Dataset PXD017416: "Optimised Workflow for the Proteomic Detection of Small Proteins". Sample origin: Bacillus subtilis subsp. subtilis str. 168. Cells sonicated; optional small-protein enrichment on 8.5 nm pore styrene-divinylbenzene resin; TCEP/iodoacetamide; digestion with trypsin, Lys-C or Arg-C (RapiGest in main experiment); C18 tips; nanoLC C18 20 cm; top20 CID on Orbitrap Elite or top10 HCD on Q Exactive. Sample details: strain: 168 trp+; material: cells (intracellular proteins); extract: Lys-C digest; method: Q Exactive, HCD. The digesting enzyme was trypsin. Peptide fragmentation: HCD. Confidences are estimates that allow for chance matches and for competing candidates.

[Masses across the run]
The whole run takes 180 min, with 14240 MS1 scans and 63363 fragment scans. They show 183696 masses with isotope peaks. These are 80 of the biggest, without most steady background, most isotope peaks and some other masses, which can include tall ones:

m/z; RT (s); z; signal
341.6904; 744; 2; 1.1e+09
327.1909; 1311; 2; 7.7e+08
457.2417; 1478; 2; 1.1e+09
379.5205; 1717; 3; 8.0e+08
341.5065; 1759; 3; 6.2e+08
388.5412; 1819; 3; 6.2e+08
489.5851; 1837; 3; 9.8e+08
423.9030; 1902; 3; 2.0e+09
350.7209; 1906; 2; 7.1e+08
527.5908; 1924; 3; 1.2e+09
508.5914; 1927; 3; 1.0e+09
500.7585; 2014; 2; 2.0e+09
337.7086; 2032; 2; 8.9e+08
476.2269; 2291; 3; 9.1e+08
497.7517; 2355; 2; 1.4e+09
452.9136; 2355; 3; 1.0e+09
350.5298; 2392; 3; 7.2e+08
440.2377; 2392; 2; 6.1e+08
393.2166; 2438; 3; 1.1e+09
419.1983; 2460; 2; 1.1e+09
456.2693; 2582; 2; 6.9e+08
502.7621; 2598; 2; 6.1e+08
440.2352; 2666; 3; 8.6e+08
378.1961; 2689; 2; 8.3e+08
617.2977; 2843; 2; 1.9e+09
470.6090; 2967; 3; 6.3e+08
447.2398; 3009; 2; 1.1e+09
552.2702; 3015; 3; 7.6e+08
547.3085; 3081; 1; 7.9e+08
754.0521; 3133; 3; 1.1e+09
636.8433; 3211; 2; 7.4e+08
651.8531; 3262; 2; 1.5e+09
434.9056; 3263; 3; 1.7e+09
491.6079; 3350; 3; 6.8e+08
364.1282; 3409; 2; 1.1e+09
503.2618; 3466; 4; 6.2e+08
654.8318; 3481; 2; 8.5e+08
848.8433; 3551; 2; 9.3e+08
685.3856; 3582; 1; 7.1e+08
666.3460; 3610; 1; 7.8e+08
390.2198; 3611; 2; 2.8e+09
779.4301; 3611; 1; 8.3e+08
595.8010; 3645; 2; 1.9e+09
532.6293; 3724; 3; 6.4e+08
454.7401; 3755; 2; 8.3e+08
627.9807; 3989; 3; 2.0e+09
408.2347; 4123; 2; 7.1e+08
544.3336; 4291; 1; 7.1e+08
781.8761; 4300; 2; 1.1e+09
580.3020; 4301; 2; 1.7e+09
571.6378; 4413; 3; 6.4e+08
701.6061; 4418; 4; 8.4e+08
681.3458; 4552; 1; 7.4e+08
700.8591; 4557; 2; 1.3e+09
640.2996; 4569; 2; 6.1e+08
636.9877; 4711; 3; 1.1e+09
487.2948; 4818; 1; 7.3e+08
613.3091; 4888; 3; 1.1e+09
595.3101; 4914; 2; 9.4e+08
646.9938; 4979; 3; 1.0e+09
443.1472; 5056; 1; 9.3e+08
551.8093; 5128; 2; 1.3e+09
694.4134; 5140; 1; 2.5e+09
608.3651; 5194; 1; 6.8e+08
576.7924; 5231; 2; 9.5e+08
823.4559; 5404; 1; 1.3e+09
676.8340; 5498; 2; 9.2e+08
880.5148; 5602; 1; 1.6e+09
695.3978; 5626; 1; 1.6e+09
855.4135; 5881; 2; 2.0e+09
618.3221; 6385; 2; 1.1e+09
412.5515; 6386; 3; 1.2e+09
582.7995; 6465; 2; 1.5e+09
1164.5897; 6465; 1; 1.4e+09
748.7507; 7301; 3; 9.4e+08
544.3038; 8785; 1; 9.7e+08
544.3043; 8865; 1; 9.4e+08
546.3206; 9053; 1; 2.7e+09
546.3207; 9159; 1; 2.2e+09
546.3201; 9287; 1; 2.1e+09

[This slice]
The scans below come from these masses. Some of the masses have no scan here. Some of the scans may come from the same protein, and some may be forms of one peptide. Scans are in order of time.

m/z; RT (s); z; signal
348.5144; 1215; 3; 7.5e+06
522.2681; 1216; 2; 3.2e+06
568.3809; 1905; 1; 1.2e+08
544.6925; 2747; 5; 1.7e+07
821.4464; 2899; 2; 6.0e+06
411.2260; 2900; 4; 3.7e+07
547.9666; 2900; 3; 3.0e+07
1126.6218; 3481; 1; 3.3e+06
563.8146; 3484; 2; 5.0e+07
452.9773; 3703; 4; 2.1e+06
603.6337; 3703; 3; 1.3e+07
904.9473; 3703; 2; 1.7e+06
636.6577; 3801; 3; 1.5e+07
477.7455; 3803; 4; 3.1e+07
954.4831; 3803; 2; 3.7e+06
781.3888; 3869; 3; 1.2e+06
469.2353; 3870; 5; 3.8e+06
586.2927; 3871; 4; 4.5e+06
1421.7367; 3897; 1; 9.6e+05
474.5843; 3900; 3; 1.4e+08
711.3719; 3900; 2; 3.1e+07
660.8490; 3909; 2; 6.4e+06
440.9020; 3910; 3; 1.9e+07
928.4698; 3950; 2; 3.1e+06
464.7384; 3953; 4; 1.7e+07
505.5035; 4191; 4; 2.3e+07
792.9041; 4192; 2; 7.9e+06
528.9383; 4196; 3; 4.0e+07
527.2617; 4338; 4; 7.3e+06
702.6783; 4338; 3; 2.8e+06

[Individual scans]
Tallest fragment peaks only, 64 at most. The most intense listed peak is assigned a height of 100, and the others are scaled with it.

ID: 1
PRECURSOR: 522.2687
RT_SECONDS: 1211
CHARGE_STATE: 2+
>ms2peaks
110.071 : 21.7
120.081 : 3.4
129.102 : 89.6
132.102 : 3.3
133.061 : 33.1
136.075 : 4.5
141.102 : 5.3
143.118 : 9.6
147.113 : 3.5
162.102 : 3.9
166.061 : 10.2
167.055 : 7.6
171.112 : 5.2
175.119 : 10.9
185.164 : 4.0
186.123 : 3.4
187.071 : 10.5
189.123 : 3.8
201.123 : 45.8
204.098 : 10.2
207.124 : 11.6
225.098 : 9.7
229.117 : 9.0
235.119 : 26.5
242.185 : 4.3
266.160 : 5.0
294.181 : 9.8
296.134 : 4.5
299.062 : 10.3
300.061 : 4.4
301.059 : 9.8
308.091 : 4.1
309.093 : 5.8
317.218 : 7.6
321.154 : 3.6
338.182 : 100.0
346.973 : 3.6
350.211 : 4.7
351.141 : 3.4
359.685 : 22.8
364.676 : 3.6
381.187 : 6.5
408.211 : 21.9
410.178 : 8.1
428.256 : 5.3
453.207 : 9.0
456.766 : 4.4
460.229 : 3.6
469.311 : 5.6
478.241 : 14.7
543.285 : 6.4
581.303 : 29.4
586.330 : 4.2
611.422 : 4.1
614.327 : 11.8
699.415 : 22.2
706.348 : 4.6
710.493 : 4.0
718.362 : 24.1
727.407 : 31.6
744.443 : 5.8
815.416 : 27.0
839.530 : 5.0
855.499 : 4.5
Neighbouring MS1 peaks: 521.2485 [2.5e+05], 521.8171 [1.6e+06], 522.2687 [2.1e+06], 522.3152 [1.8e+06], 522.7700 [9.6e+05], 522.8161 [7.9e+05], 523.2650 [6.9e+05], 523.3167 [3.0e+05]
ID: DLPHKDYR
Confidence in the match: 0.99
Protein: Glyceraldehyde-3-phosphate dehydrogenase 1 (gapA, P09124)
Marked peaks: y1 175.119; y2 338.182; y3 453.207; y4 581.303; y5 718.362; y5 2+ 359.685; y6 815.416; y6 2+ 408.211; b2 229.117; b6 706.348; y2-NH3 321.154; a2 201.123; PH-CO internal 207.124; PH internal 235.119; HK internal 266.160; HKD internal 381.187; PHKD internal 478.241; H immonium 110.071; Y immonium 136.075

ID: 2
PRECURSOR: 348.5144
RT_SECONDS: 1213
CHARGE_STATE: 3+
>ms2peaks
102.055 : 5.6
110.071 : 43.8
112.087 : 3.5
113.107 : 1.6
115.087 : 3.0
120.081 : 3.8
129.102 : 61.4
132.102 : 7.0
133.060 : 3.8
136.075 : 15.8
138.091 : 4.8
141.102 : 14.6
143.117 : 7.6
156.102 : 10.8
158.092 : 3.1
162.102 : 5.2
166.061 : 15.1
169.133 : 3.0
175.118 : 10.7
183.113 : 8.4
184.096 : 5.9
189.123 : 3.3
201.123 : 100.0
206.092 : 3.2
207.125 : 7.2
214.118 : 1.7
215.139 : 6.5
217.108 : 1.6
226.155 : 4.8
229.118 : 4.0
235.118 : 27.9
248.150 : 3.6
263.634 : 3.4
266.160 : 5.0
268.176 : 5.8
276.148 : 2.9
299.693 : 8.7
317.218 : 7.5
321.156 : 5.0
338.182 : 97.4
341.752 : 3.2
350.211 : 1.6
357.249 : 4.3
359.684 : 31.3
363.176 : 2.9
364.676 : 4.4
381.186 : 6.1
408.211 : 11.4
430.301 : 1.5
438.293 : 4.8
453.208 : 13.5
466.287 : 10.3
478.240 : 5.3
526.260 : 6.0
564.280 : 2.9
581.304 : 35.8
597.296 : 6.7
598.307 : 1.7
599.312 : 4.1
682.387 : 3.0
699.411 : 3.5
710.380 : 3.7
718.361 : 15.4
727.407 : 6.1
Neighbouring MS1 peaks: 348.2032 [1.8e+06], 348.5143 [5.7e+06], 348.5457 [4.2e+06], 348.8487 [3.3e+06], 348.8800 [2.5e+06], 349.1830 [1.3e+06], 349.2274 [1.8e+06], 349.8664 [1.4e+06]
Same neutral mass as scan 1, at another charge and at about the same time. Recurring here: that scan's b2, y1, y2, y3, y4, y5, y5 2+ and y6 2+.
ID: DLPHKDYR
Confidence in the match: 0.99
Protein: Glyceraldehyde-3-phosphate dehydrogenase 1 (gapA, P09124)
Marked peaks: y1 175.118; y2 338.182; y3 453.208; y4 581.304; y5 718.361; y5 2+ 359.684; y6 2+ 408.211; b2 229.118; y1-NH3 158.092; y2-NH3 321.156; y4-NH3 564.280; a2 201.123; PH-CO internal 207.125; PH internal 235.118; HK internal 266.160; HKD internal 381.186; PHKD internal 478.240; H immonium 110.071; R-NH3 immonium 112.087; Y immonium 136.075

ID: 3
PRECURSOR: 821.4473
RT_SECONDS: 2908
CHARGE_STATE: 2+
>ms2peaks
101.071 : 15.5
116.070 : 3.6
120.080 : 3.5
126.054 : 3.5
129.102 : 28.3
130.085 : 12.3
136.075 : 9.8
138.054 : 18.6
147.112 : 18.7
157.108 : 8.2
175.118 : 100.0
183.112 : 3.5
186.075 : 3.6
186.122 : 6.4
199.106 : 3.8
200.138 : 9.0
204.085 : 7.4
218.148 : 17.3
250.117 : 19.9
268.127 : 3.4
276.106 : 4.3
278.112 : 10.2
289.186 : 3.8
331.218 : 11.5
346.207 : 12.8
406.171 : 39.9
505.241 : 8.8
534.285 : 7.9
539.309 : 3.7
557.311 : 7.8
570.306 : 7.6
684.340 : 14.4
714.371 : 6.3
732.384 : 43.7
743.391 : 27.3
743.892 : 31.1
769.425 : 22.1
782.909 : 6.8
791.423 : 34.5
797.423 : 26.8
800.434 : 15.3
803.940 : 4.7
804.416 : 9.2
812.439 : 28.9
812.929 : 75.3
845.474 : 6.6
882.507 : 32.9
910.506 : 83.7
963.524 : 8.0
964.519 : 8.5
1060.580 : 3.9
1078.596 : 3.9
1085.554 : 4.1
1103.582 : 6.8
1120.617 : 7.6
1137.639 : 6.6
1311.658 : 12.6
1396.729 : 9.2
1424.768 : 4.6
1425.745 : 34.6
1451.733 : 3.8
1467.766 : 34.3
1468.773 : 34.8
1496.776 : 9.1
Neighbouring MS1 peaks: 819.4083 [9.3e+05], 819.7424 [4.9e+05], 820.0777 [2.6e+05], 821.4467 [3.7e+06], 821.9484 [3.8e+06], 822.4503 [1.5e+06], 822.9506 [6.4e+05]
ID: ARAAAENIIPTSTGAAK
Confidence in the match: 0.99
Protein: Glyceraldehyde-3-phosphate dehydrogenase 1 (gapA, P09124)
Marked peaks: y1 147.112; y2 218.148; y3 289.186; y4 346.207; y6 534.285; y8 732.384; y9 845.474; b7 684.340; b8 797.423; b9 910.506; y1-H2O 129.102; y1-NH3 130.085; y2-H2O 200.138; y8-H2O 714.371; y15-H2O 1396.729; a8 769.425; a9 882.507; prec-H2O 2+ 812.439; prec-NH3 2+ 812.929

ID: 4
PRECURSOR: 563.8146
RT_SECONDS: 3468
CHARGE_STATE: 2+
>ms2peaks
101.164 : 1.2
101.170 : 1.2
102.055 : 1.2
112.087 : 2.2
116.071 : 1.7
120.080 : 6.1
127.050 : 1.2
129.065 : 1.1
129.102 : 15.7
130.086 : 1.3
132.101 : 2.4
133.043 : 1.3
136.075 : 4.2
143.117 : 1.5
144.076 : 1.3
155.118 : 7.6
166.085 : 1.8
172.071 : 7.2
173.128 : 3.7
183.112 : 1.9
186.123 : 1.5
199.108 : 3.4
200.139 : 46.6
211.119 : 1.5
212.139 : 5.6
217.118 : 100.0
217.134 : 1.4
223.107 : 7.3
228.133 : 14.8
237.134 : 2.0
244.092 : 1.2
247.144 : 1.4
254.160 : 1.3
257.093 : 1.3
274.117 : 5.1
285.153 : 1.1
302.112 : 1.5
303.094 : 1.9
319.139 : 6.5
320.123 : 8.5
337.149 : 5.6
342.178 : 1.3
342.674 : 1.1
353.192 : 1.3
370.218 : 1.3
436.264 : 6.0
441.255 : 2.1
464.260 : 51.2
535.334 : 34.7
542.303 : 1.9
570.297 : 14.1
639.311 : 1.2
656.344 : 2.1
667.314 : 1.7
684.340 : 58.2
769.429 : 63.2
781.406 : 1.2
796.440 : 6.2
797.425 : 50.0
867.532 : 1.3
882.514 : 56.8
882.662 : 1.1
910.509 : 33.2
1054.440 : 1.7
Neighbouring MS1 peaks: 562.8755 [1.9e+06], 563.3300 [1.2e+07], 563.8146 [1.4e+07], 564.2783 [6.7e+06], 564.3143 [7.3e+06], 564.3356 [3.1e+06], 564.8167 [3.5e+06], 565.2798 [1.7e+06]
Compared with scan 3, this peptide measures about 515.27 Da lighter. The peaks in common include scan 3's b7, b8 and b9. Shifted by that mass: that scan's y8 to 217.118 (y2 here).
ID: ARAAAENIIPT
Confidence in the match: 0.99
Protein: Glyceraldehyde-3-phosphate dehydrogenase 1 (gapA, P09124)
Marked peaks: y2 217.118; b4 370.218; b5 441.255; b6 570.297; b7 684.340; b7 2+ 342.674; b8 797.425; b9 910.509; y1-H2O 102.055; y2-H2O 199.108; b2-NH3 211.119; b4-NH3 353.192; b7-NH3 667.314; a6 542.303; a7 656.344; a8 769.429; a9 882.514; R-NH3 immonium 112.087

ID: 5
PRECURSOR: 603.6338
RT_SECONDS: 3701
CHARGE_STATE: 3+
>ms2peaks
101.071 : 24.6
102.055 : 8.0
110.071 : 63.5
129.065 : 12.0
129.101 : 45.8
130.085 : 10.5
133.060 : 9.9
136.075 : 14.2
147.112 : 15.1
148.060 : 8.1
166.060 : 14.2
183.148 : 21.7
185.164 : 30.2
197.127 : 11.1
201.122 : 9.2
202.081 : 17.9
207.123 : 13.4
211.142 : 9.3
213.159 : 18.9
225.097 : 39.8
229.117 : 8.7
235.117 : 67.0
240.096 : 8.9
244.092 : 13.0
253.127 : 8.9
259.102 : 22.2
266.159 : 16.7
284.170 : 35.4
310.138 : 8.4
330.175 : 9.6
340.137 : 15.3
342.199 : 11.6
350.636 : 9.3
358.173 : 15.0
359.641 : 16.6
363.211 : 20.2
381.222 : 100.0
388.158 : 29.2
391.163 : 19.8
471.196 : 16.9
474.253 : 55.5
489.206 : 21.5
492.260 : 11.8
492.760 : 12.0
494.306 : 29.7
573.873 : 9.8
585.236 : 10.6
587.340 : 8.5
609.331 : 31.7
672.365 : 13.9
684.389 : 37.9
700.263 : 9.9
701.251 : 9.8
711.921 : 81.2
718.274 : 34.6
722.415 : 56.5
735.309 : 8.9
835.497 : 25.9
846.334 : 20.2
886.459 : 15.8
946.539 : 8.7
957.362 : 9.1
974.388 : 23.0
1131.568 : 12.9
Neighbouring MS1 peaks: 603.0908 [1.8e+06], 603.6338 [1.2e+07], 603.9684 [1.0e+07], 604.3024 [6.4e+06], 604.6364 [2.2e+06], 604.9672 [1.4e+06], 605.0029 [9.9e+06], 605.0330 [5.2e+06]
ID: HSYTNDQQILDLPHK
Confidence in the match: 0.99
Protein: Glyceraldehyde-3-phosphate dehydrogenase 1 (gapA, P09124)
Marked peaks: y1 147.112; y2 284.170; y3 381.222; y4 494.306; y5 609.331; y6 722.415; y7 835.497; b2 225.097; b3 388.158; b4 489.206; b6 718.274; b6 2+ 359.641; b7 846.334; b8 974.388; y1-H2O 129.101; y1-NH3 130.085; y2-H2O 266.159; y3-H2O 363.211; b4-H2O 471.196; b5-H2O 585.236; b6-H2O 700.263; b6-NH3 701.251; b6-H2O 2+ 350.636; b8-NH3 957.362; LP-CO internal 183.148; LD-CO internal 201.122; PH-CO internal 207.123; LP internal 211.142; LD internal 229.117; PH internal 235.117; DQ internal 244.092; ILD internal 342.199; Q immonium 101.071; H immonium 110.071; Y immonium 136.075

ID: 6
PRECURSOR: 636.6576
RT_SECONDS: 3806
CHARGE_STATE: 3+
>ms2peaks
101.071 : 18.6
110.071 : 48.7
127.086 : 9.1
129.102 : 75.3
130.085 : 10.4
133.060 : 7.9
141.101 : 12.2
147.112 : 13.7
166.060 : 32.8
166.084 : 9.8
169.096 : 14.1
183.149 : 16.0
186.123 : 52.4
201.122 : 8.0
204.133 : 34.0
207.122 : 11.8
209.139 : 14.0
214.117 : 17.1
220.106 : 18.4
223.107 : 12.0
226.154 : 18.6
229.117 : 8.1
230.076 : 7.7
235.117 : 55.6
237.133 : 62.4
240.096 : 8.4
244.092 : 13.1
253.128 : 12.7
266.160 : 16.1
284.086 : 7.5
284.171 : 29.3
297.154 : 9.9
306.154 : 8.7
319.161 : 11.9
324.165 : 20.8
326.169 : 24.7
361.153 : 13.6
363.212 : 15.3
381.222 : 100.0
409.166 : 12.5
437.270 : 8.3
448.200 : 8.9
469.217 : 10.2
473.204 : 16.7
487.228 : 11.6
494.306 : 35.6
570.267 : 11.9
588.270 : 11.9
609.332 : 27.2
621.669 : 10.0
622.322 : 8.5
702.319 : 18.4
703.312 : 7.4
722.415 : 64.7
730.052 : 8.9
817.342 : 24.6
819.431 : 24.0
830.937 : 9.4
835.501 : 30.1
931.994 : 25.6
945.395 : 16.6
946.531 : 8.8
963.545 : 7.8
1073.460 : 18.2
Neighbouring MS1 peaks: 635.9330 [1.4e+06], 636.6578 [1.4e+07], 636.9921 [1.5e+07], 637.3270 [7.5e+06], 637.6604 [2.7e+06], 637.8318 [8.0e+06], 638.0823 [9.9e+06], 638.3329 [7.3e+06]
Relative to scan 5, this peptide measures about 99.07 Da heavier. The peaks in common include that scan's y1, y2, y3, y4, y5, y6 and y7. Shifted by that mass: that scan's b2 to 324.165 (b3 here), b3 to 487.228 (b4 here), b4 to 588.270 (b5 here), b6 to 817.342 (b7 here), b7 to 945.395 (b8 here).
ID: VHSYTNDQQILDLPHK
Confidence in the match: 0.99
Protein: Glyceraldehyde-3-phosphate dehydrogenase 1 (gapA, P09124)
Marked peaks: y1 147.112; y2 284.171; y3 381.222; y4 494.306; y5 609.332; y6 722.415; y7 835.501; b2 237.133; b3 324.165; b4 487.228; b5 588.270; b6 702.319; b7 817.342; b8 945.395; b8 2+ 473.204; b9 1073.460; y1-H2O 129.102; y1-NH3 130.085; y2-H2O 266.160; y3-H2O 363.212; y8-NH3 946.531; b3-H2O 306.154; b4-H2O 469.217; b5-H2O 570.267; a2 209.139; LD-CO internal 201.122; PH-CO internal 207.122; LD internal 229.117; ND internal 230.076; PH internal 235.117; DQ internal 244.092; DLP internal 326.169; Q immonium 101.071; H immonium 110.071

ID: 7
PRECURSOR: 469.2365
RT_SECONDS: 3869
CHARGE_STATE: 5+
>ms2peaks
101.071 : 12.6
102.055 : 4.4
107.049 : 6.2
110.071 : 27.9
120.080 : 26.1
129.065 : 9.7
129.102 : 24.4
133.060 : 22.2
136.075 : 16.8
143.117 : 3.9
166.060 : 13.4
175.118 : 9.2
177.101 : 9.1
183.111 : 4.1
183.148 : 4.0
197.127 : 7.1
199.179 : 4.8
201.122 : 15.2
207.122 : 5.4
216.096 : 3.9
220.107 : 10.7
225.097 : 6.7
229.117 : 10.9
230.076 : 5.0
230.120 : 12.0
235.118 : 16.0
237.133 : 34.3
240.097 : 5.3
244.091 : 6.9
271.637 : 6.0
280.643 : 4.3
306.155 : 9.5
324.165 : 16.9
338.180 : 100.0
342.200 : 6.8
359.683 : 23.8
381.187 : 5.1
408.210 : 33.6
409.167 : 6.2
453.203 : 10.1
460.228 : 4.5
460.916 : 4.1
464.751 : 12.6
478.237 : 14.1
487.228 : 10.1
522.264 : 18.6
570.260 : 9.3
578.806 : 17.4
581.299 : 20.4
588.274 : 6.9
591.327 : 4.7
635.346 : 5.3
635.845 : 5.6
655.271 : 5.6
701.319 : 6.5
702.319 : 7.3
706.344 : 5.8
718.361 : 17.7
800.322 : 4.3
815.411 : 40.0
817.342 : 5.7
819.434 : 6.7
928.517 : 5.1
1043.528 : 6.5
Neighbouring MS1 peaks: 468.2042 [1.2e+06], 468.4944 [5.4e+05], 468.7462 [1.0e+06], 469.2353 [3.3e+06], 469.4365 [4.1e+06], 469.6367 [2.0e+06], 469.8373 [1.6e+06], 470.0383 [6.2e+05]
Relative to scan 6, the neutral mass is about 434.20 Da heavier. Recurring here: scan 6's b2, b3, b4, b5, b6 and b7. Moved by the same mass: that scan's y1 to 581.299 (y4 here), y2 to 718.361 (y5 here), y3 to 815.411 (y6 here), y5 to 1043.528 (y8 here).
ID: VHSYTNDQQILDLPHKDYR
Confidence in the match: 0.99
Protein: Glyceraldehyde-3-phosphate dehydrogenase 1 (gapA, P09124)
Marked peaks: y1 175.118; y2 338.180; y3 453.203; y4 581.299; y5 718.361; y5 2+ 359.683; y6 815.411; y6 2+ 408.210; y7 2+ 464.751; y8 1043.528; y8 2+ 522.264; y9 2+ 578.806; y10 2+ 635.346; b2 237.133; b3 324.165; b4 487.228; b5 588.274; b6 702.319; b7 817.342; b3-H2O 306.155; b5-H2O 570.260; b7-NH3 800.322; LD-CO internal 201.122; PH-CO internal 207.122; TN internal 216.096; HS internal 225.097; LD internal 229.117; ND internal 230.076; PH internal 235.118; DQ internal 244.091; ILD internal 342.200; HKD internal 381.187; PHKD internal 478.237; Q immonium 101.071; H immonium 110.071; Y immonium 136.075; y10 2+ 13C 635.845

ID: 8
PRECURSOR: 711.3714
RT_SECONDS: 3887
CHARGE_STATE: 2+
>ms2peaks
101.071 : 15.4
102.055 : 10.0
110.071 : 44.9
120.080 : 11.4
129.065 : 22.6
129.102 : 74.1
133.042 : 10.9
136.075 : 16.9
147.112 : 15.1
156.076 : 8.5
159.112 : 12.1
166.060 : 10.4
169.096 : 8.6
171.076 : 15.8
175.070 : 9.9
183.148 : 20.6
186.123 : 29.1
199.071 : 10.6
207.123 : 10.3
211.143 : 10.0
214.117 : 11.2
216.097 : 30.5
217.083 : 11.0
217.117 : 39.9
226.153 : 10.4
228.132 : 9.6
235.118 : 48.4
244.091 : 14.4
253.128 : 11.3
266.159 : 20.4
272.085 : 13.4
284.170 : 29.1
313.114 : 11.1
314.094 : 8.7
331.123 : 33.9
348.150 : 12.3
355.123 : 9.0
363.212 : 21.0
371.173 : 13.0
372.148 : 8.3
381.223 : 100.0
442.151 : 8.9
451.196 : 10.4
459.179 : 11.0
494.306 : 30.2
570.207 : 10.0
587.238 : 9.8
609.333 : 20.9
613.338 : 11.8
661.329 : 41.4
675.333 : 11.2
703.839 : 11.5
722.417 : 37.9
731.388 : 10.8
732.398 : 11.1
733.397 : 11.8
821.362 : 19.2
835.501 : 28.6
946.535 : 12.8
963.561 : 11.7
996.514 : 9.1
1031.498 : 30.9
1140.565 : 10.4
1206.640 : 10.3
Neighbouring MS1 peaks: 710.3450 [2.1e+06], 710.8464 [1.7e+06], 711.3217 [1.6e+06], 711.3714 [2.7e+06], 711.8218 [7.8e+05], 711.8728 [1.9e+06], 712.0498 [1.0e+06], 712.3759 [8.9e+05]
Compared with scan 5, the neutral mass is about 387.15 Da lighter. The peaks in common include that scan's y1, y2, y3, y4, y5, y6 and y7. Moved by the same mass: scan 5's b6 to 331.123 (b3 here), b7 to 459.179 (b4 here), b8 to 587.238 (b5 here).
ID: TNDQQILDLPHK
Confidence in the match: 0.99
Protein: Glyceraldehyde-3-phosphate dehydrogenase 1 (gapA, P09124)
Marked peaks: y1 147.112; y2 284.170; y3 381.223; y4 494.306; y5 609.333; y6 722.417; y7 835.501; y8 963.561; y10 1206.640; b2 216.097; b3 331.123; b4 459.179; b5 587.238; y1-H2O 129.102; y2-H2O 266.159; y3-H2O 363.212; y8-NH3 946.535; b2-NH3 199.071; b3-H2O 313.114; b3-NH3 314.094; b4-NH3 442.151; b5-NH3 570.207; DQQ internal 372.148; Q immonium 101.071; H immonium 110.071

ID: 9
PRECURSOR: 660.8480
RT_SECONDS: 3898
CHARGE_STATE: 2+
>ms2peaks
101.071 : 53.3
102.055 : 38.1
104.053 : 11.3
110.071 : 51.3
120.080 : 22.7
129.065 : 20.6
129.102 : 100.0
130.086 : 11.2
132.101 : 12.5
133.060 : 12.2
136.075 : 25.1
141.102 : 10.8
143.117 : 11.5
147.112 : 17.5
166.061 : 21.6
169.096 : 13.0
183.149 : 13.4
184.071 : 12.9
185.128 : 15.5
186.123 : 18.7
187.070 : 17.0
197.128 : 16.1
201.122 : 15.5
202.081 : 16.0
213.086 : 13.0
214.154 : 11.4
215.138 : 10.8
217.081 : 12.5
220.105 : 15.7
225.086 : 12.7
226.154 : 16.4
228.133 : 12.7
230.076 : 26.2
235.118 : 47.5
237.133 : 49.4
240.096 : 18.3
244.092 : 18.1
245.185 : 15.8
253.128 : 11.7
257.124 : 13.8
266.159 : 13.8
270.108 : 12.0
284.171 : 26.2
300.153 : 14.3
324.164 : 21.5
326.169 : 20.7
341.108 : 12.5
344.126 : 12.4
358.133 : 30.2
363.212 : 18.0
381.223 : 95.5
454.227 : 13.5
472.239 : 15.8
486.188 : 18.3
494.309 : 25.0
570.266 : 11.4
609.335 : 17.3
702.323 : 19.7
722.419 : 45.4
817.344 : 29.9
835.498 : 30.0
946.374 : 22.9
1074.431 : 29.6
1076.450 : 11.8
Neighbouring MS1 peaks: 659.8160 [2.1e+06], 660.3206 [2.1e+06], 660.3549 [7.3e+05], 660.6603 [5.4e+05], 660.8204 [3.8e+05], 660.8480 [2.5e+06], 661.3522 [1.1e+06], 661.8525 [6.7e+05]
Compared with scan 8, the neutral mass is about 101.05 Da lighter. The peaks in common include scan 8's y1, y2, y3, y4, y5, y6 and y7. Moved by the same mass: scan 8's b3 to 230.076 (b2 here), b4 to 358.133 (b3 here), b5 to 486.188 (b4 here).
ID: NDQQILDLPHK
Confidence in the match: 0.99
Protein: Glyceraldehyde-3-phosphate dehydrogenase 1 (gapA, P09124)
Marked peaks: y1 147.112; y2 284.171; y3 381.223; y4 494.309; y5 609.335; y6 722.419; y7 835.498; b2 230.076; b3 358.133; b4 486.188; y1-H2O 129.102; y1-NH3 130.086; y2-H2O 266.159; y3-H2O 363.212; b3-NH3 341.108; a2 202.081; DLP internal 326.169; Q immonium 101.071; H immonium 110.071

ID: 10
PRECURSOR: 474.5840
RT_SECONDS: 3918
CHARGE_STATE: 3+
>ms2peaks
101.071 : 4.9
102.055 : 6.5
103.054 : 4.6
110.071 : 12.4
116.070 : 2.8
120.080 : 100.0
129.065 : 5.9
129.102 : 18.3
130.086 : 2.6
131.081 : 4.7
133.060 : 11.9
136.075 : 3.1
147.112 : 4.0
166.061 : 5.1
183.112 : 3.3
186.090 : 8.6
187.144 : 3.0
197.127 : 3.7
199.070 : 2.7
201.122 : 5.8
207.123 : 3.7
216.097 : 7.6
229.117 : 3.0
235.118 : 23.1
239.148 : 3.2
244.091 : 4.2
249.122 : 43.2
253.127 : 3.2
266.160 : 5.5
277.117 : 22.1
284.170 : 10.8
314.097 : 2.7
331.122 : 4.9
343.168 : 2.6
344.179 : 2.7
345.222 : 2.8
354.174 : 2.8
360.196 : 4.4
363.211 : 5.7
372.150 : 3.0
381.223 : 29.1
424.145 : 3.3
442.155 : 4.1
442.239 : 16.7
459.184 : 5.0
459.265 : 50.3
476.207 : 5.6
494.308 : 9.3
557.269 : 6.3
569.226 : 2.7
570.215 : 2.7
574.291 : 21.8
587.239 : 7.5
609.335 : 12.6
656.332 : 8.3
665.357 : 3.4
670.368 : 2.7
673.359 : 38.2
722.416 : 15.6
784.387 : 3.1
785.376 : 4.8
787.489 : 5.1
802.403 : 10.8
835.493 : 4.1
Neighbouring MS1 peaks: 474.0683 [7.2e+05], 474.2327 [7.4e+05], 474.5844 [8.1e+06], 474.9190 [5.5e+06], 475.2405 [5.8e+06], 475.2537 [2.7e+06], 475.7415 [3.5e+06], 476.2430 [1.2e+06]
The same neutral mass as scan 8, in a different charge state. The peaks in common include that scan's b5, y1, y2, y3, y4, y5, y6 and y7.
ID: TNDQQILDLPHK
Confidence in the match: 0.99
Protein: Glyceraldehyde-3-phosphate dehydrogenase 1 (gapA, P09124)
Marked peaks: y1 147.112; y2 284.170; y3 381.223; y4 494.308; y5 609.335; y6 722.416; y7 835.493; b2 216.097; b3 331.122; b4 459.184; b5 587.239; y1-H2O 129.102; y1-NH3 130.086; y2-H2O 266.160; y3-H2O 363.211; b2-NH3 199.070; b3-NH3 314.097; b4-NH3 442.155; b5-H2O 569.226; b5-NH3 570.215; DQQ internal 372.150; Q immonium 101.071; H immonium 110.071

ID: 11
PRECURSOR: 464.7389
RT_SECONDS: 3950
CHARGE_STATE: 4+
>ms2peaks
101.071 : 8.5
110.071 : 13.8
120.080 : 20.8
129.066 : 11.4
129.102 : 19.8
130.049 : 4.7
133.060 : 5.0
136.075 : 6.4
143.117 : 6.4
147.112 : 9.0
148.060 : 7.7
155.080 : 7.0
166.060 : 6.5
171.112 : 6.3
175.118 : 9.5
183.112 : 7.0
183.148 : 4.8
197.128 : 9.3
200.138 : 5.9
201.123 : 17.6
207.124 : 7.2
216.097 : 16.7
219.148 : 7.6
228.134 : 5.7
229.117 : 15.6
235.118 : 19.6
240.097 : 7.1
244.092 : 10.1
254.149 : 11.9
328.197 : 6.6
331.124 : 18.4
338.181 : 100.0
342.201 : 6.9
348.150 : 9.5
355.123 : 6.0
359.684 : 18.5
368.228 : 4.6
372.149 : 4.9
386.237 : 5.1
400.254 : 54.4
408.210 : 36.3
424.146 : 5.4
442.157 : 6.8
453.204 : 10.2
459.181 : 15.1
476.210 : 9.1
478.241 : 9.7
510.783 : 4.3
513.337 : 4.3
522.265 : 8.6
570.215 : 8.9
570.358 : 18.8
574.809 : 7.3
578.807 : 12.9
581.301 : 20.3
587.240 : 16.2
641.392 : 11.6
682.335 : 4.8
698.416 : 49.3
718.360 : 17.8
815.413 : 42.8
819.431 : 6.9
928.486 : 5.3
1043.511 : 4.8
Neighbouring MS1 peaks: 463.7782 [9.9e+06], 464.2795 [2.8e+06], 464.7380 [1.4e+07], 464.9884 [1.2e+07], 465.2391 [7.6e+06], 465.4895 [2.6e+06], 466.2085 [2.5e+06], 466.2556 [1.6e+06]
Against scan 10, this peptide measures about 434.20 Da heavier. The peaks in common include scan 10's b2, b3, b4 and b5. Shifted by that mass: that scan's y1 to 581.301 (y4 here), y2 to 718.360 (y5 here), y3 to 815.413 (y6 here).
ID: TNDQQILDLPHKDYR
Confidence in the match: 0.99
Protein: Glyceraldehyde-3-phosphate dehydrogenase 1 (gapA, P09124)
Marked peaks: y1 175.118; y2 338.181; y3 453.204; y4 581.301; y5 718.360; y5 2+ 359.684; y6 815.413; y6 2+ 408.210; y8 2+ 522.265; y9 2+ 578.807; b2 216.097; b3 331.124; b4 459.181; b5 587.240; b4-NH3 442.157; b5-NH3 570.215; LD-CO internal 201.123; PH-CO internal 207.124; LD internal 229.117; PH internal 235.118; DQ internal 244.092; ILD internal 342.201; DQQ internal 372.149; PHKD internal 478.241; Q immonium 101.071; H immonium 110.071; Y immonium 136.075

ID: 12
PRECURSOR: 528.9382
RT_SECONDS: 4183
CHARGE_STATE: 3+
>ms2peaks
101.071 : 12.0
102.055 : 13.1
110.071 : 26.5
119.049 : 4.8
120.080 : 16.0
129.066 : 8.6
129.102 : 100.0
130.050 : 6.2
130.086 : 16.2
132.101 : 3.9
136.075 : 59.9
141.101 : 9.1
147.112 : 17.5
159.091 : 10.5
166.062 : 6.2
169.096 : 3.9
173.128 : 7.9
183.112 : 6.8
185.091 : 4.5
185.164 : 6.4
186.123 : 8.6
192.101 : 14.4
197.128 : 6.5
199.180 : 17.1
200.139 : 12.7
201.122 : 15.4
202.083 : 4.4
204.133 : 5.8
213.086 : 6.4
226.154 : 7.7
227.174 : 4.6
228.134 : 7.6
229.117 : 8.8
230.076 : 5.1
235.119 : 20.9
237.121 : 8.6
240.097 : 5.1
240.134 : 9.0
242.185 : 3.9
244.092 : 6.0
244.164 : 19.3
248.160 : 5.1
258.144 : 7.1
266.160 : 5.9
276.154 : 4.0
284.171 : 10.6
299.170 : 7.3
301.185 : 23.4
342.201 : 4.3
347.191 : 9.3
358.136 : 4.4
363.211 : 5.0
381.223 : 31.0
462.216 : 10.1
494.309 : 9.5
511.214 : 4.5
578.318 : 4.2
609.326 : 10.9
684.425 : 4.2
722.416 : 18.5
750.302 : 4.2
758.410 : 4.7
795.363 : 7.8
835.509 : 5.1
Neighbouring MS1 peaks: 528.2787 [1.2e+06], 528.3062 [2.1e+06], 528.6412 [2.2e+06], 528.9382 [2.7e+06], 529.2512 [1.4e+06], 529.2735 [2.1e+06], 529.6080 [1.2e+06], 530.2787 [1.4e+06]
Relative to scan 10, this peptide measures about 163.06 Da heavier. Shared peaks include that scan's y1, y2, y3, y4, y6 and y7. Moved by the same mass: that scan's b5 to 750.302 (b6 here).
ID: YTNDQQILDLPHK
Confidence in the match: 0.99
Protein: Glyceraldehyde-3-phosphate dehydrogenase 1 (gapA, P09124)
Marked peaks: y1 147.112; y2 284.171; y3 381.223; y4 494.309; y6 722.416; y7 835.509; b6 750.302; y1-H2O 129.102; y1-NH3 130.086; y2-H2O 266.160; y3-H2O 363.211; a2 237.121; ILD internal 342.201; NDQ internal 358.136; Q immonium 101.071; H immonium 110.071; Y immonium 136.075

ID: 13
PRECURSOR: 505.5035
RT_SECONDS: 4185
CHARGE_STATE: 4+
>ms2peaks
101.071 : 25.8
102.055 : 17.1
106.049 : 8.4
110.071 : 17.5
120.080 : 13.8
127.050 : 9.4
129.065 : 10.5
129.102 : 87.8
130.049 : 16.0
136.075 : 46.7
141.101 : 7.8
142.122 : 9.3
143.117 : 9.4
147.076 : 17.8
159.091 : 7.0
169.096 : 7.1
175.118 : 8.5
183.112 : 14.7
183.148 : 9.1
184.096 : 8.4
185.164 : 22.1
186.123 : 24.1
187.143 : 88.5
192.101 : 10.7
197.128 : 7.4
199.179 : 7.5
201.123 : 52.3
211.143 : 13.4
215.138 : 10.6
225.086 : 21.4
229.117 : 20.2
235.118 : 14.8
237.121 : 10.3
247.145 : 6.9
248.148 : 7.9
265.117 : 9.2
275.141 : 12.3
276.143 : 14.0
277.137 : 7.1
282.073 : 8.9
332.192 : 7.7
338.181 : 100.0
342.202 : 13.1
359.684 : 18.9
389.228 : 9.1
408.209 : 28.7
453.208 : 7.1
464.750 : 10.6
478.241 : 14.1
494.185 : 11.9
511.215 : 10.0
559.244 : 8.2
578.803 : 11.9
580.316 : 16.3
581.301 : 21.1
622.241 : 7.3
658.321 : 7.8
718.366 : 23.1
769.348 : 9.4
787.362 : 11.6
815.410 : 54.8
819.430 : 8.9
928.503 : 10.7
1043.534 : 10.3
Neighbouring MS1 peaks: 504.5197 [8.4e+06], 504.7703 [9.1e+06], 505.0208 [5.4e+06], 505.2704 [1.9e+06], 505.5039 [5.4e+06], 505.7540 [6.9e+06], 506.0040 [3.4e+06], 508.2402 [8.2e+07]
Relative to scan 11, this peptide measures about 163.06 Da heavier. Recurring here: that scan's y2, y3, y4, y5, y5 2+, y6, y6 2+ and y9 2+. Shifted by that mass: scan 11's b3 to 494.185 (b4 here), b4 to 622.241 (b5 here).
ID: YTNDQQILDLPHKDYR
Confidence in the match: 0.99
Protein: Glyceraldehyde-3-phosphate dehydrogenase 1 (gapA, P09124)
Marked peaks: y1 175.118; y2 338.181; y3 453.208; y4 581.301; y5 718.366; y5 2+ 359.684; y6 815.410; y6 2+ 408.209; y7 928.503; y7 2+ 464.750; y8 1043.534; y9 2+ 578.803; b2 265.117; b4 494.185; b5 622.241; a2 237.121; ILD internal 342.202; PHKD internal 478.241; Q immonium 101.071; H immonium 110.071; Y immonium 136.075

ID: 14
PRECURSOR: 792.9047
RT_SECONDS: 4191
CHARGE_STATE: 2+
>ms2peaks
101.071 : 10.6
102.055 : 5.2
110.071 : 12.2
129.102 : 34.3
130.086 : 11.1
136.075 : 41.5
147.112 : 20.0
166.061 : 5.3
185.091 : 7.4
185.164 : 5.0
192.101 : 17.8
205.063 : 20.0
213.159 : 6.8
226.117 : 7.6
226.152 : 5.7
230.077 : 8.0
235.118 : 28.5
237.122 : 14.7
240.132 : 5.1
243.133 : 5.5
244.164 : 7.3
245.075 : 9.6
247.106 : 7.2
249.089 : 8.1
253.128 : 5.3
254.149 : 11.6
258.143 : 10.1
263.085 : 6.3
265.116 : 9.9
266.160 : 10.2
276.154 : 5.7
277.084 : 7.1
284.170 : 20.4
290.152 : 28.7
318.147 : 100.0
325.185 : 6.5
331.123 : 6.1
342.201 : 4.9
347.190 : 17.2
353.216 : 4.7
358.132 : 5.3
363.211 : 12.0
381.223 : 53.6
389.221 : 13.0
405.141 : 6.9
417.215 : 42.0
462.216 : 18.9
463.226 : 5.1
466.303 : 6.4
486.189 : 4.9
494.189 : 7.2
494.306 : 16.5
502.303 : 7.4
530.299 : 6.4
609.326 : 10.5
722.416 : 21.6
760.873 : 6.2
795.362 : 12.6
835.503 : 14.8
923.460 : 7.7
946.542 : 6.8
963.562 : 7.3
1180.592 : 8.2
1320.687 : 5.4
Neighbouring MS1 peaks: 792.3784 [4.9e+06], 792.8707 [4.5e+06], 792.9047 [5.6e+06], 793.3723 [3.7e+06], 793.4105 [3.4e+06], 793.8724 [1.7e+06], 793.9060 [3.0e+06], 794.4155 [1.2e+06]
Same neutral mass as scan 12, in a different charge state and at about the same time. The peaks in common include scan 12's y1, y2, y3, y4, y6 and y7.
ID: YTNDQQILDLPHK
Confidence in the match: 0.99
Protein: Glyceraldehyde-3-phosphate dehydrogenase 1 (gapA, P09124)
Marked peaks: y1 147.112; y2 284.170; y3 381.223; y4 494.306; y5 609.326; y6 722.416; y7 835.503; y8 963.562; y11 1320.687; b2 265.116; b4 494.189; y1-H2O 129.102; y1-NH3 130.086; y2-H2O 266.160; y3-H2O 363.211; y8-NH3 946.542; b2-H2O 247.106; a2 237.122; TND internal 331.123; ILD internal 342.201; NDQ internal 358.132; DLPH internal 463.226; NDQQ internal 486.189; Q immonium 101.071; H immonium 110.071; Y immonium 136.075

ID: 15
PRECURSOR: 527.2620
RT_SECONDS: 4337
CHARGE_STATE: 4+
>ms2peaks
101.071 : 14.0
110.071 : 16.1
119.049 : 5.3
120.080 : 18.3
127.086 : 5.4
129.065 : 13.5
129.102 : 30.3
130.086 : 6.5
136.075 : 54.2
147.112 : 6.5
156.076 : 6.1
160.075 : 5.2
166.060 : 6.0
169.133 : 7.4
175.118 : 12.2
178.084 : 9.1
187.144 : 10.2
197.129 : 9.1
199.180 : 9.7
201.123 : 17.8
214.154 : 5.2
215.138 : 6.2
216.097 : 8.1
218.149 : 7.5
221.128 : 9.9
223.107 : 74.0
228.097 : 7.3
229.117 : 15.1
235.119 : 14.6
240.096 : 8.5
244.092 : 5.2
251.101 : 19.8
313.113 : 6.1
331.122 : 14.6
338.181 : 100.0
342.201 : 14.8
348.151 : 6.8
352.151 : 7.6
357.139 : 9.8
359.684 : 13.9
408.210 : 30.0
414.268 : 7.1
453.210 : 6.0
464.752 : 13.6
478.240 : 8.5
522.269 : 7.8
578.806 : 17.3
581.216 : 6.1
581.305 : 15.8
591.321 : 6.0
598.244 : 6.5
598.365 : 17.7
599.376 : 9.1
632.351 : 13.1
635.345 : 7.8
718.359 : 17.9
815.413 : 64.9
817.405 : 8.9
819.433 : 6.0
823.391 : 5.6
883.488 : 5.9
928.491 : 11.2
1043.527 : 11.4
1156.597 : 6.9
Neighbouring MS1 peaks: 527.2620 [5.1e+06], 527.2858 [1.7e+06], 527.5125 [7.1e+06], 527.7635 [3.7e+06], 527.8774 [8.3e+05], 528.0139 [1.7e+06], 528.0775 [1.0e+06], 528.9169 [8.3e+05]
Relative to scan 13, this peptide measures about 87.03 Da heavier. Recurring here: scan 13's y5, y5 2+, y6, y6 2+, y7, y7 2+, y8 and y9 2+. Moved by the same mass: scan 13's b2 to 352.151 (b3 here), b4 to 581.216 (b5 here).
ID: SYTNDQQILDLPHKDYR
Confidence in the match: 0.99
Protein: Glyceraldehyde-3-phosphate dehydrogenase 1 (gapA, P09124)
Marked peaks: y1 175.118; y2 338.181; y3 453.210; y4 581.305; y5 718.359; y5 2+ 359.684; y6 815.413; y6 2+ 408.210; y7 928.491; y7 2+ 464.752; y8 1043.527; y8 2+ 522.269; y9 1156.597; y9 2+ 578.806; y10 2+ 635.345; b2 251.101; b3 352.151; b5 581.216; a2 223.107; LD-CO internal 201.123; TN internal 216.097; LD internal 229.117; PH internal 235.119; DQ internal 244.092; TND-H2O internal 313.113; TND internal 331.122; ILD internal 342.201; PHKD internal 478.240; Q immonium 101.071; H immonium 110.071; Y immonium 136.075

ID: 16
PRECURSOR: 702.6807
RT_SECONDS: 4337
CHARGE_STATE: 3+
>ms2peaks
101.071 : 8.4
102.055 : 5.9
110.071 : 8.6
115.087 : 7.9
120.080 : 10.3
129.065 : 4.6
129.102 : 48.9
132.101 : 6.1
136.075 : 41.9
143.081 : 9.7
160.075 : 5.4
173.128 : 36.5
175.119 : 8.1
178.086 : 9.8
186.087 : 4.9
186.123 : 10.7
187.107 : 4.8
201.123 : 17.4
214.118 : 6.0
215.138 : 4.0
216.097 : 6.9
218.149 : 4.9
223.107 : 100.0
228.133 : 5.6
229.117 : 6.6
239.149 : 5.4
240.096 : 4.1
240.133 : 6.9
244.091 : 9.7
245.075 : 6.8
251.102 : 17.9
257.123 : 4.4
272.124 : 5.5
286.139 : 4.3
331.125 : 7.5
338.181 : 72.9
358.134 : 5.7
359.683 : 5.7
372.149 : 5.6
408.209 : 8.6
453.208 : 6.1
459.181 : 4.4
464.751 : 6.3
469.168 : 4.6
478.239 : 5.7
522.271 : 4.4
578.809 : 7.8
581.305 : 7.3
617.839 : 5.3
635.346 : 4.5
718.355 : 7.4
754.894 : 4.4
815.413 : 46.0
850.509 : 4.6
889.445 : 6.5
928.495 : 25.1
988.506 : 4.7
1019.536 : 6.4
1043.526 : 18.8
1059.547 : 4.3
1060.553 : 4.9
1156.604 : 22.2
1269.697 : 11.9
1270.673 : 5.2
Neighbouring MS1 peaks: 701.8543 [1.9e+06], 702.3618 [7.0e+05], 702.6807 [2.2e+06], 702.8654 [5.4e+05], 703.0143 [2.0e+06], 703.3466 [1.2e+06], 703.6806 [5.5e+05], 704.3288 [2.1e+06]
Same neutral mass as scan 15, at another charge and at about the same time. Shared peaks include that scan's y6 2+, y7, y7 2+, y8, y8 2+, y9, y9 2+ and y10 2+.
ID: SYTNDQQILDLPHKDYR
Confidence in the match: 0.99
Protein: Glyceraldehyde-3-phosphate dehydrogenase 1 (gapA, P09124)
Marked peaks: y1 175.119; y2 338.181; y3 453.208; y4 581.305; y5 718.355; y5 2+ 359.683; y6 815.413; y6 2+ 408.209; y7 928.495; y7 2+ 464.751; y8 1043.526; y8 2+ 522.271; y9 1156.604; y9 2+ 578.809; y10 1269.697; y10 2+ 635.346; b2 251.102; y12-NH3 2+ 754.894; a2 223.107; LD-CO internal 201.123; TN internal 216.097; LD internal 229.117; DQ internal 244.091; QQ internal 257.123; TND internal 331.125; NDQ internal 358.134; DQQ internal 372.149; TNDQ internal 459.181; PHKD internal 478.239; Q immonium 101.071; H immonium 110.071; Y immonium 136.075

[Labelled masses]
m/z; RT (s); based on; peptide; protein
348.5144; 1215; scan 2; DLPHKDYR; gapA
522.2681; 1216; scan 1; DLPHKDYR; gapA
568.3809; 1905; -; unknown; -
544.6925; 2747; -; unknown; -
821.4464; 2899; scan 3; ARAAAENIIPTSTGAAK; gapA
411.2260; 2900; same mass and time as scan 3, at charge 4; ARAAAENIIPTSTGAAK; gapA
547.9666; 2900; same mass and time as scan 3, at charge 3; ARAAAENIIPTSTGAAK; gapA
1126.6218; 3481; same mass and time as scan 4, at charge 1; ARAAAENIIPT; gapA
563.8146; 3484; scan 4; ARAAAENIIPT; gapA
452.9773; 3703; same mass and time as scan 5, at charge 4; HSYTNDQQILDLPHK; gapA
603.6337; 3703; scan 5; HSYTNDQQILDLPHK; gapA
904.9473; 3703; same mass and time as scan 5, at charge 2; HSYTNDQQILDLPHK; gapA
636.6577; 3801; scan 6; VHSYTNDQQILDLPHK; gapA
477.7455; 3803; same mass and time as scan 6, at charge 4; VHSYTNDQQILDLPHK; gapA
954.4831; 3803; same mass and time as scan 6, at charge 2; VHSYTNDQQILDLPHK; gapA
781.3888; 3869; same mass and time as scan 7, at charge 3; VHSYTNDQQILDLPHKDYR; gapA
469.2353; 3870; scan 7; VHSYTNDQQILDLPHKDYR; gapA
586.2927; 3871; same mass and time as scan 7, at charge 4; VHSYTNDQQILDLPHKDYR; gapA
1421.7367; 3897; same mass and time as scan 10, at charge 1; TNDQQILDLPHK; gapA
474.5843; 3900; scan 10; TNDQQILDLPHK; gapA
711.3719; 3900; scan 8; TNDQQILDLPHK; gapA
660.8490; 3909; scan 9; NDQQILDLPHK; gapA
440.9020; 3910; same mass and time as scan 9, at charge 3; NDQQILDLPHK; gapA
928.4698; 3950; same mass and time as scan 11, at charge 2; TNDQQILDLPHKDYR; gapA
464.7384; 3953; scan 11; TNDQQILDLPHKDYR; gapA
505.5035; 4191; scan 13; YTNDQQILDLPHKDYR; gapA
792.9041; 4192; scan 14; YTNDQQILDLPHK; gapA
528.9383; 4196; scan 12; YTNDQQILDLPHK; gapA
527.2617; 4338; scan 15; SYTNDQQILDLPHKDYR; gapA
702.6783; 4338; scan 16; SYTNDQQILDLPHKDYR; gapA

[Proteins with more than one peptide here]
- Scans 1, 2, 3, 4, 5, 6, 7, 8, 9, 10, 11, 12, 13, 14, 15 and 16: 12 peptides of Glyceraldehyde-3-phosphate dehydrogenase 1 (gapA, P09124). These scans cover residues 178-196 and 198-214 of its 335 residues.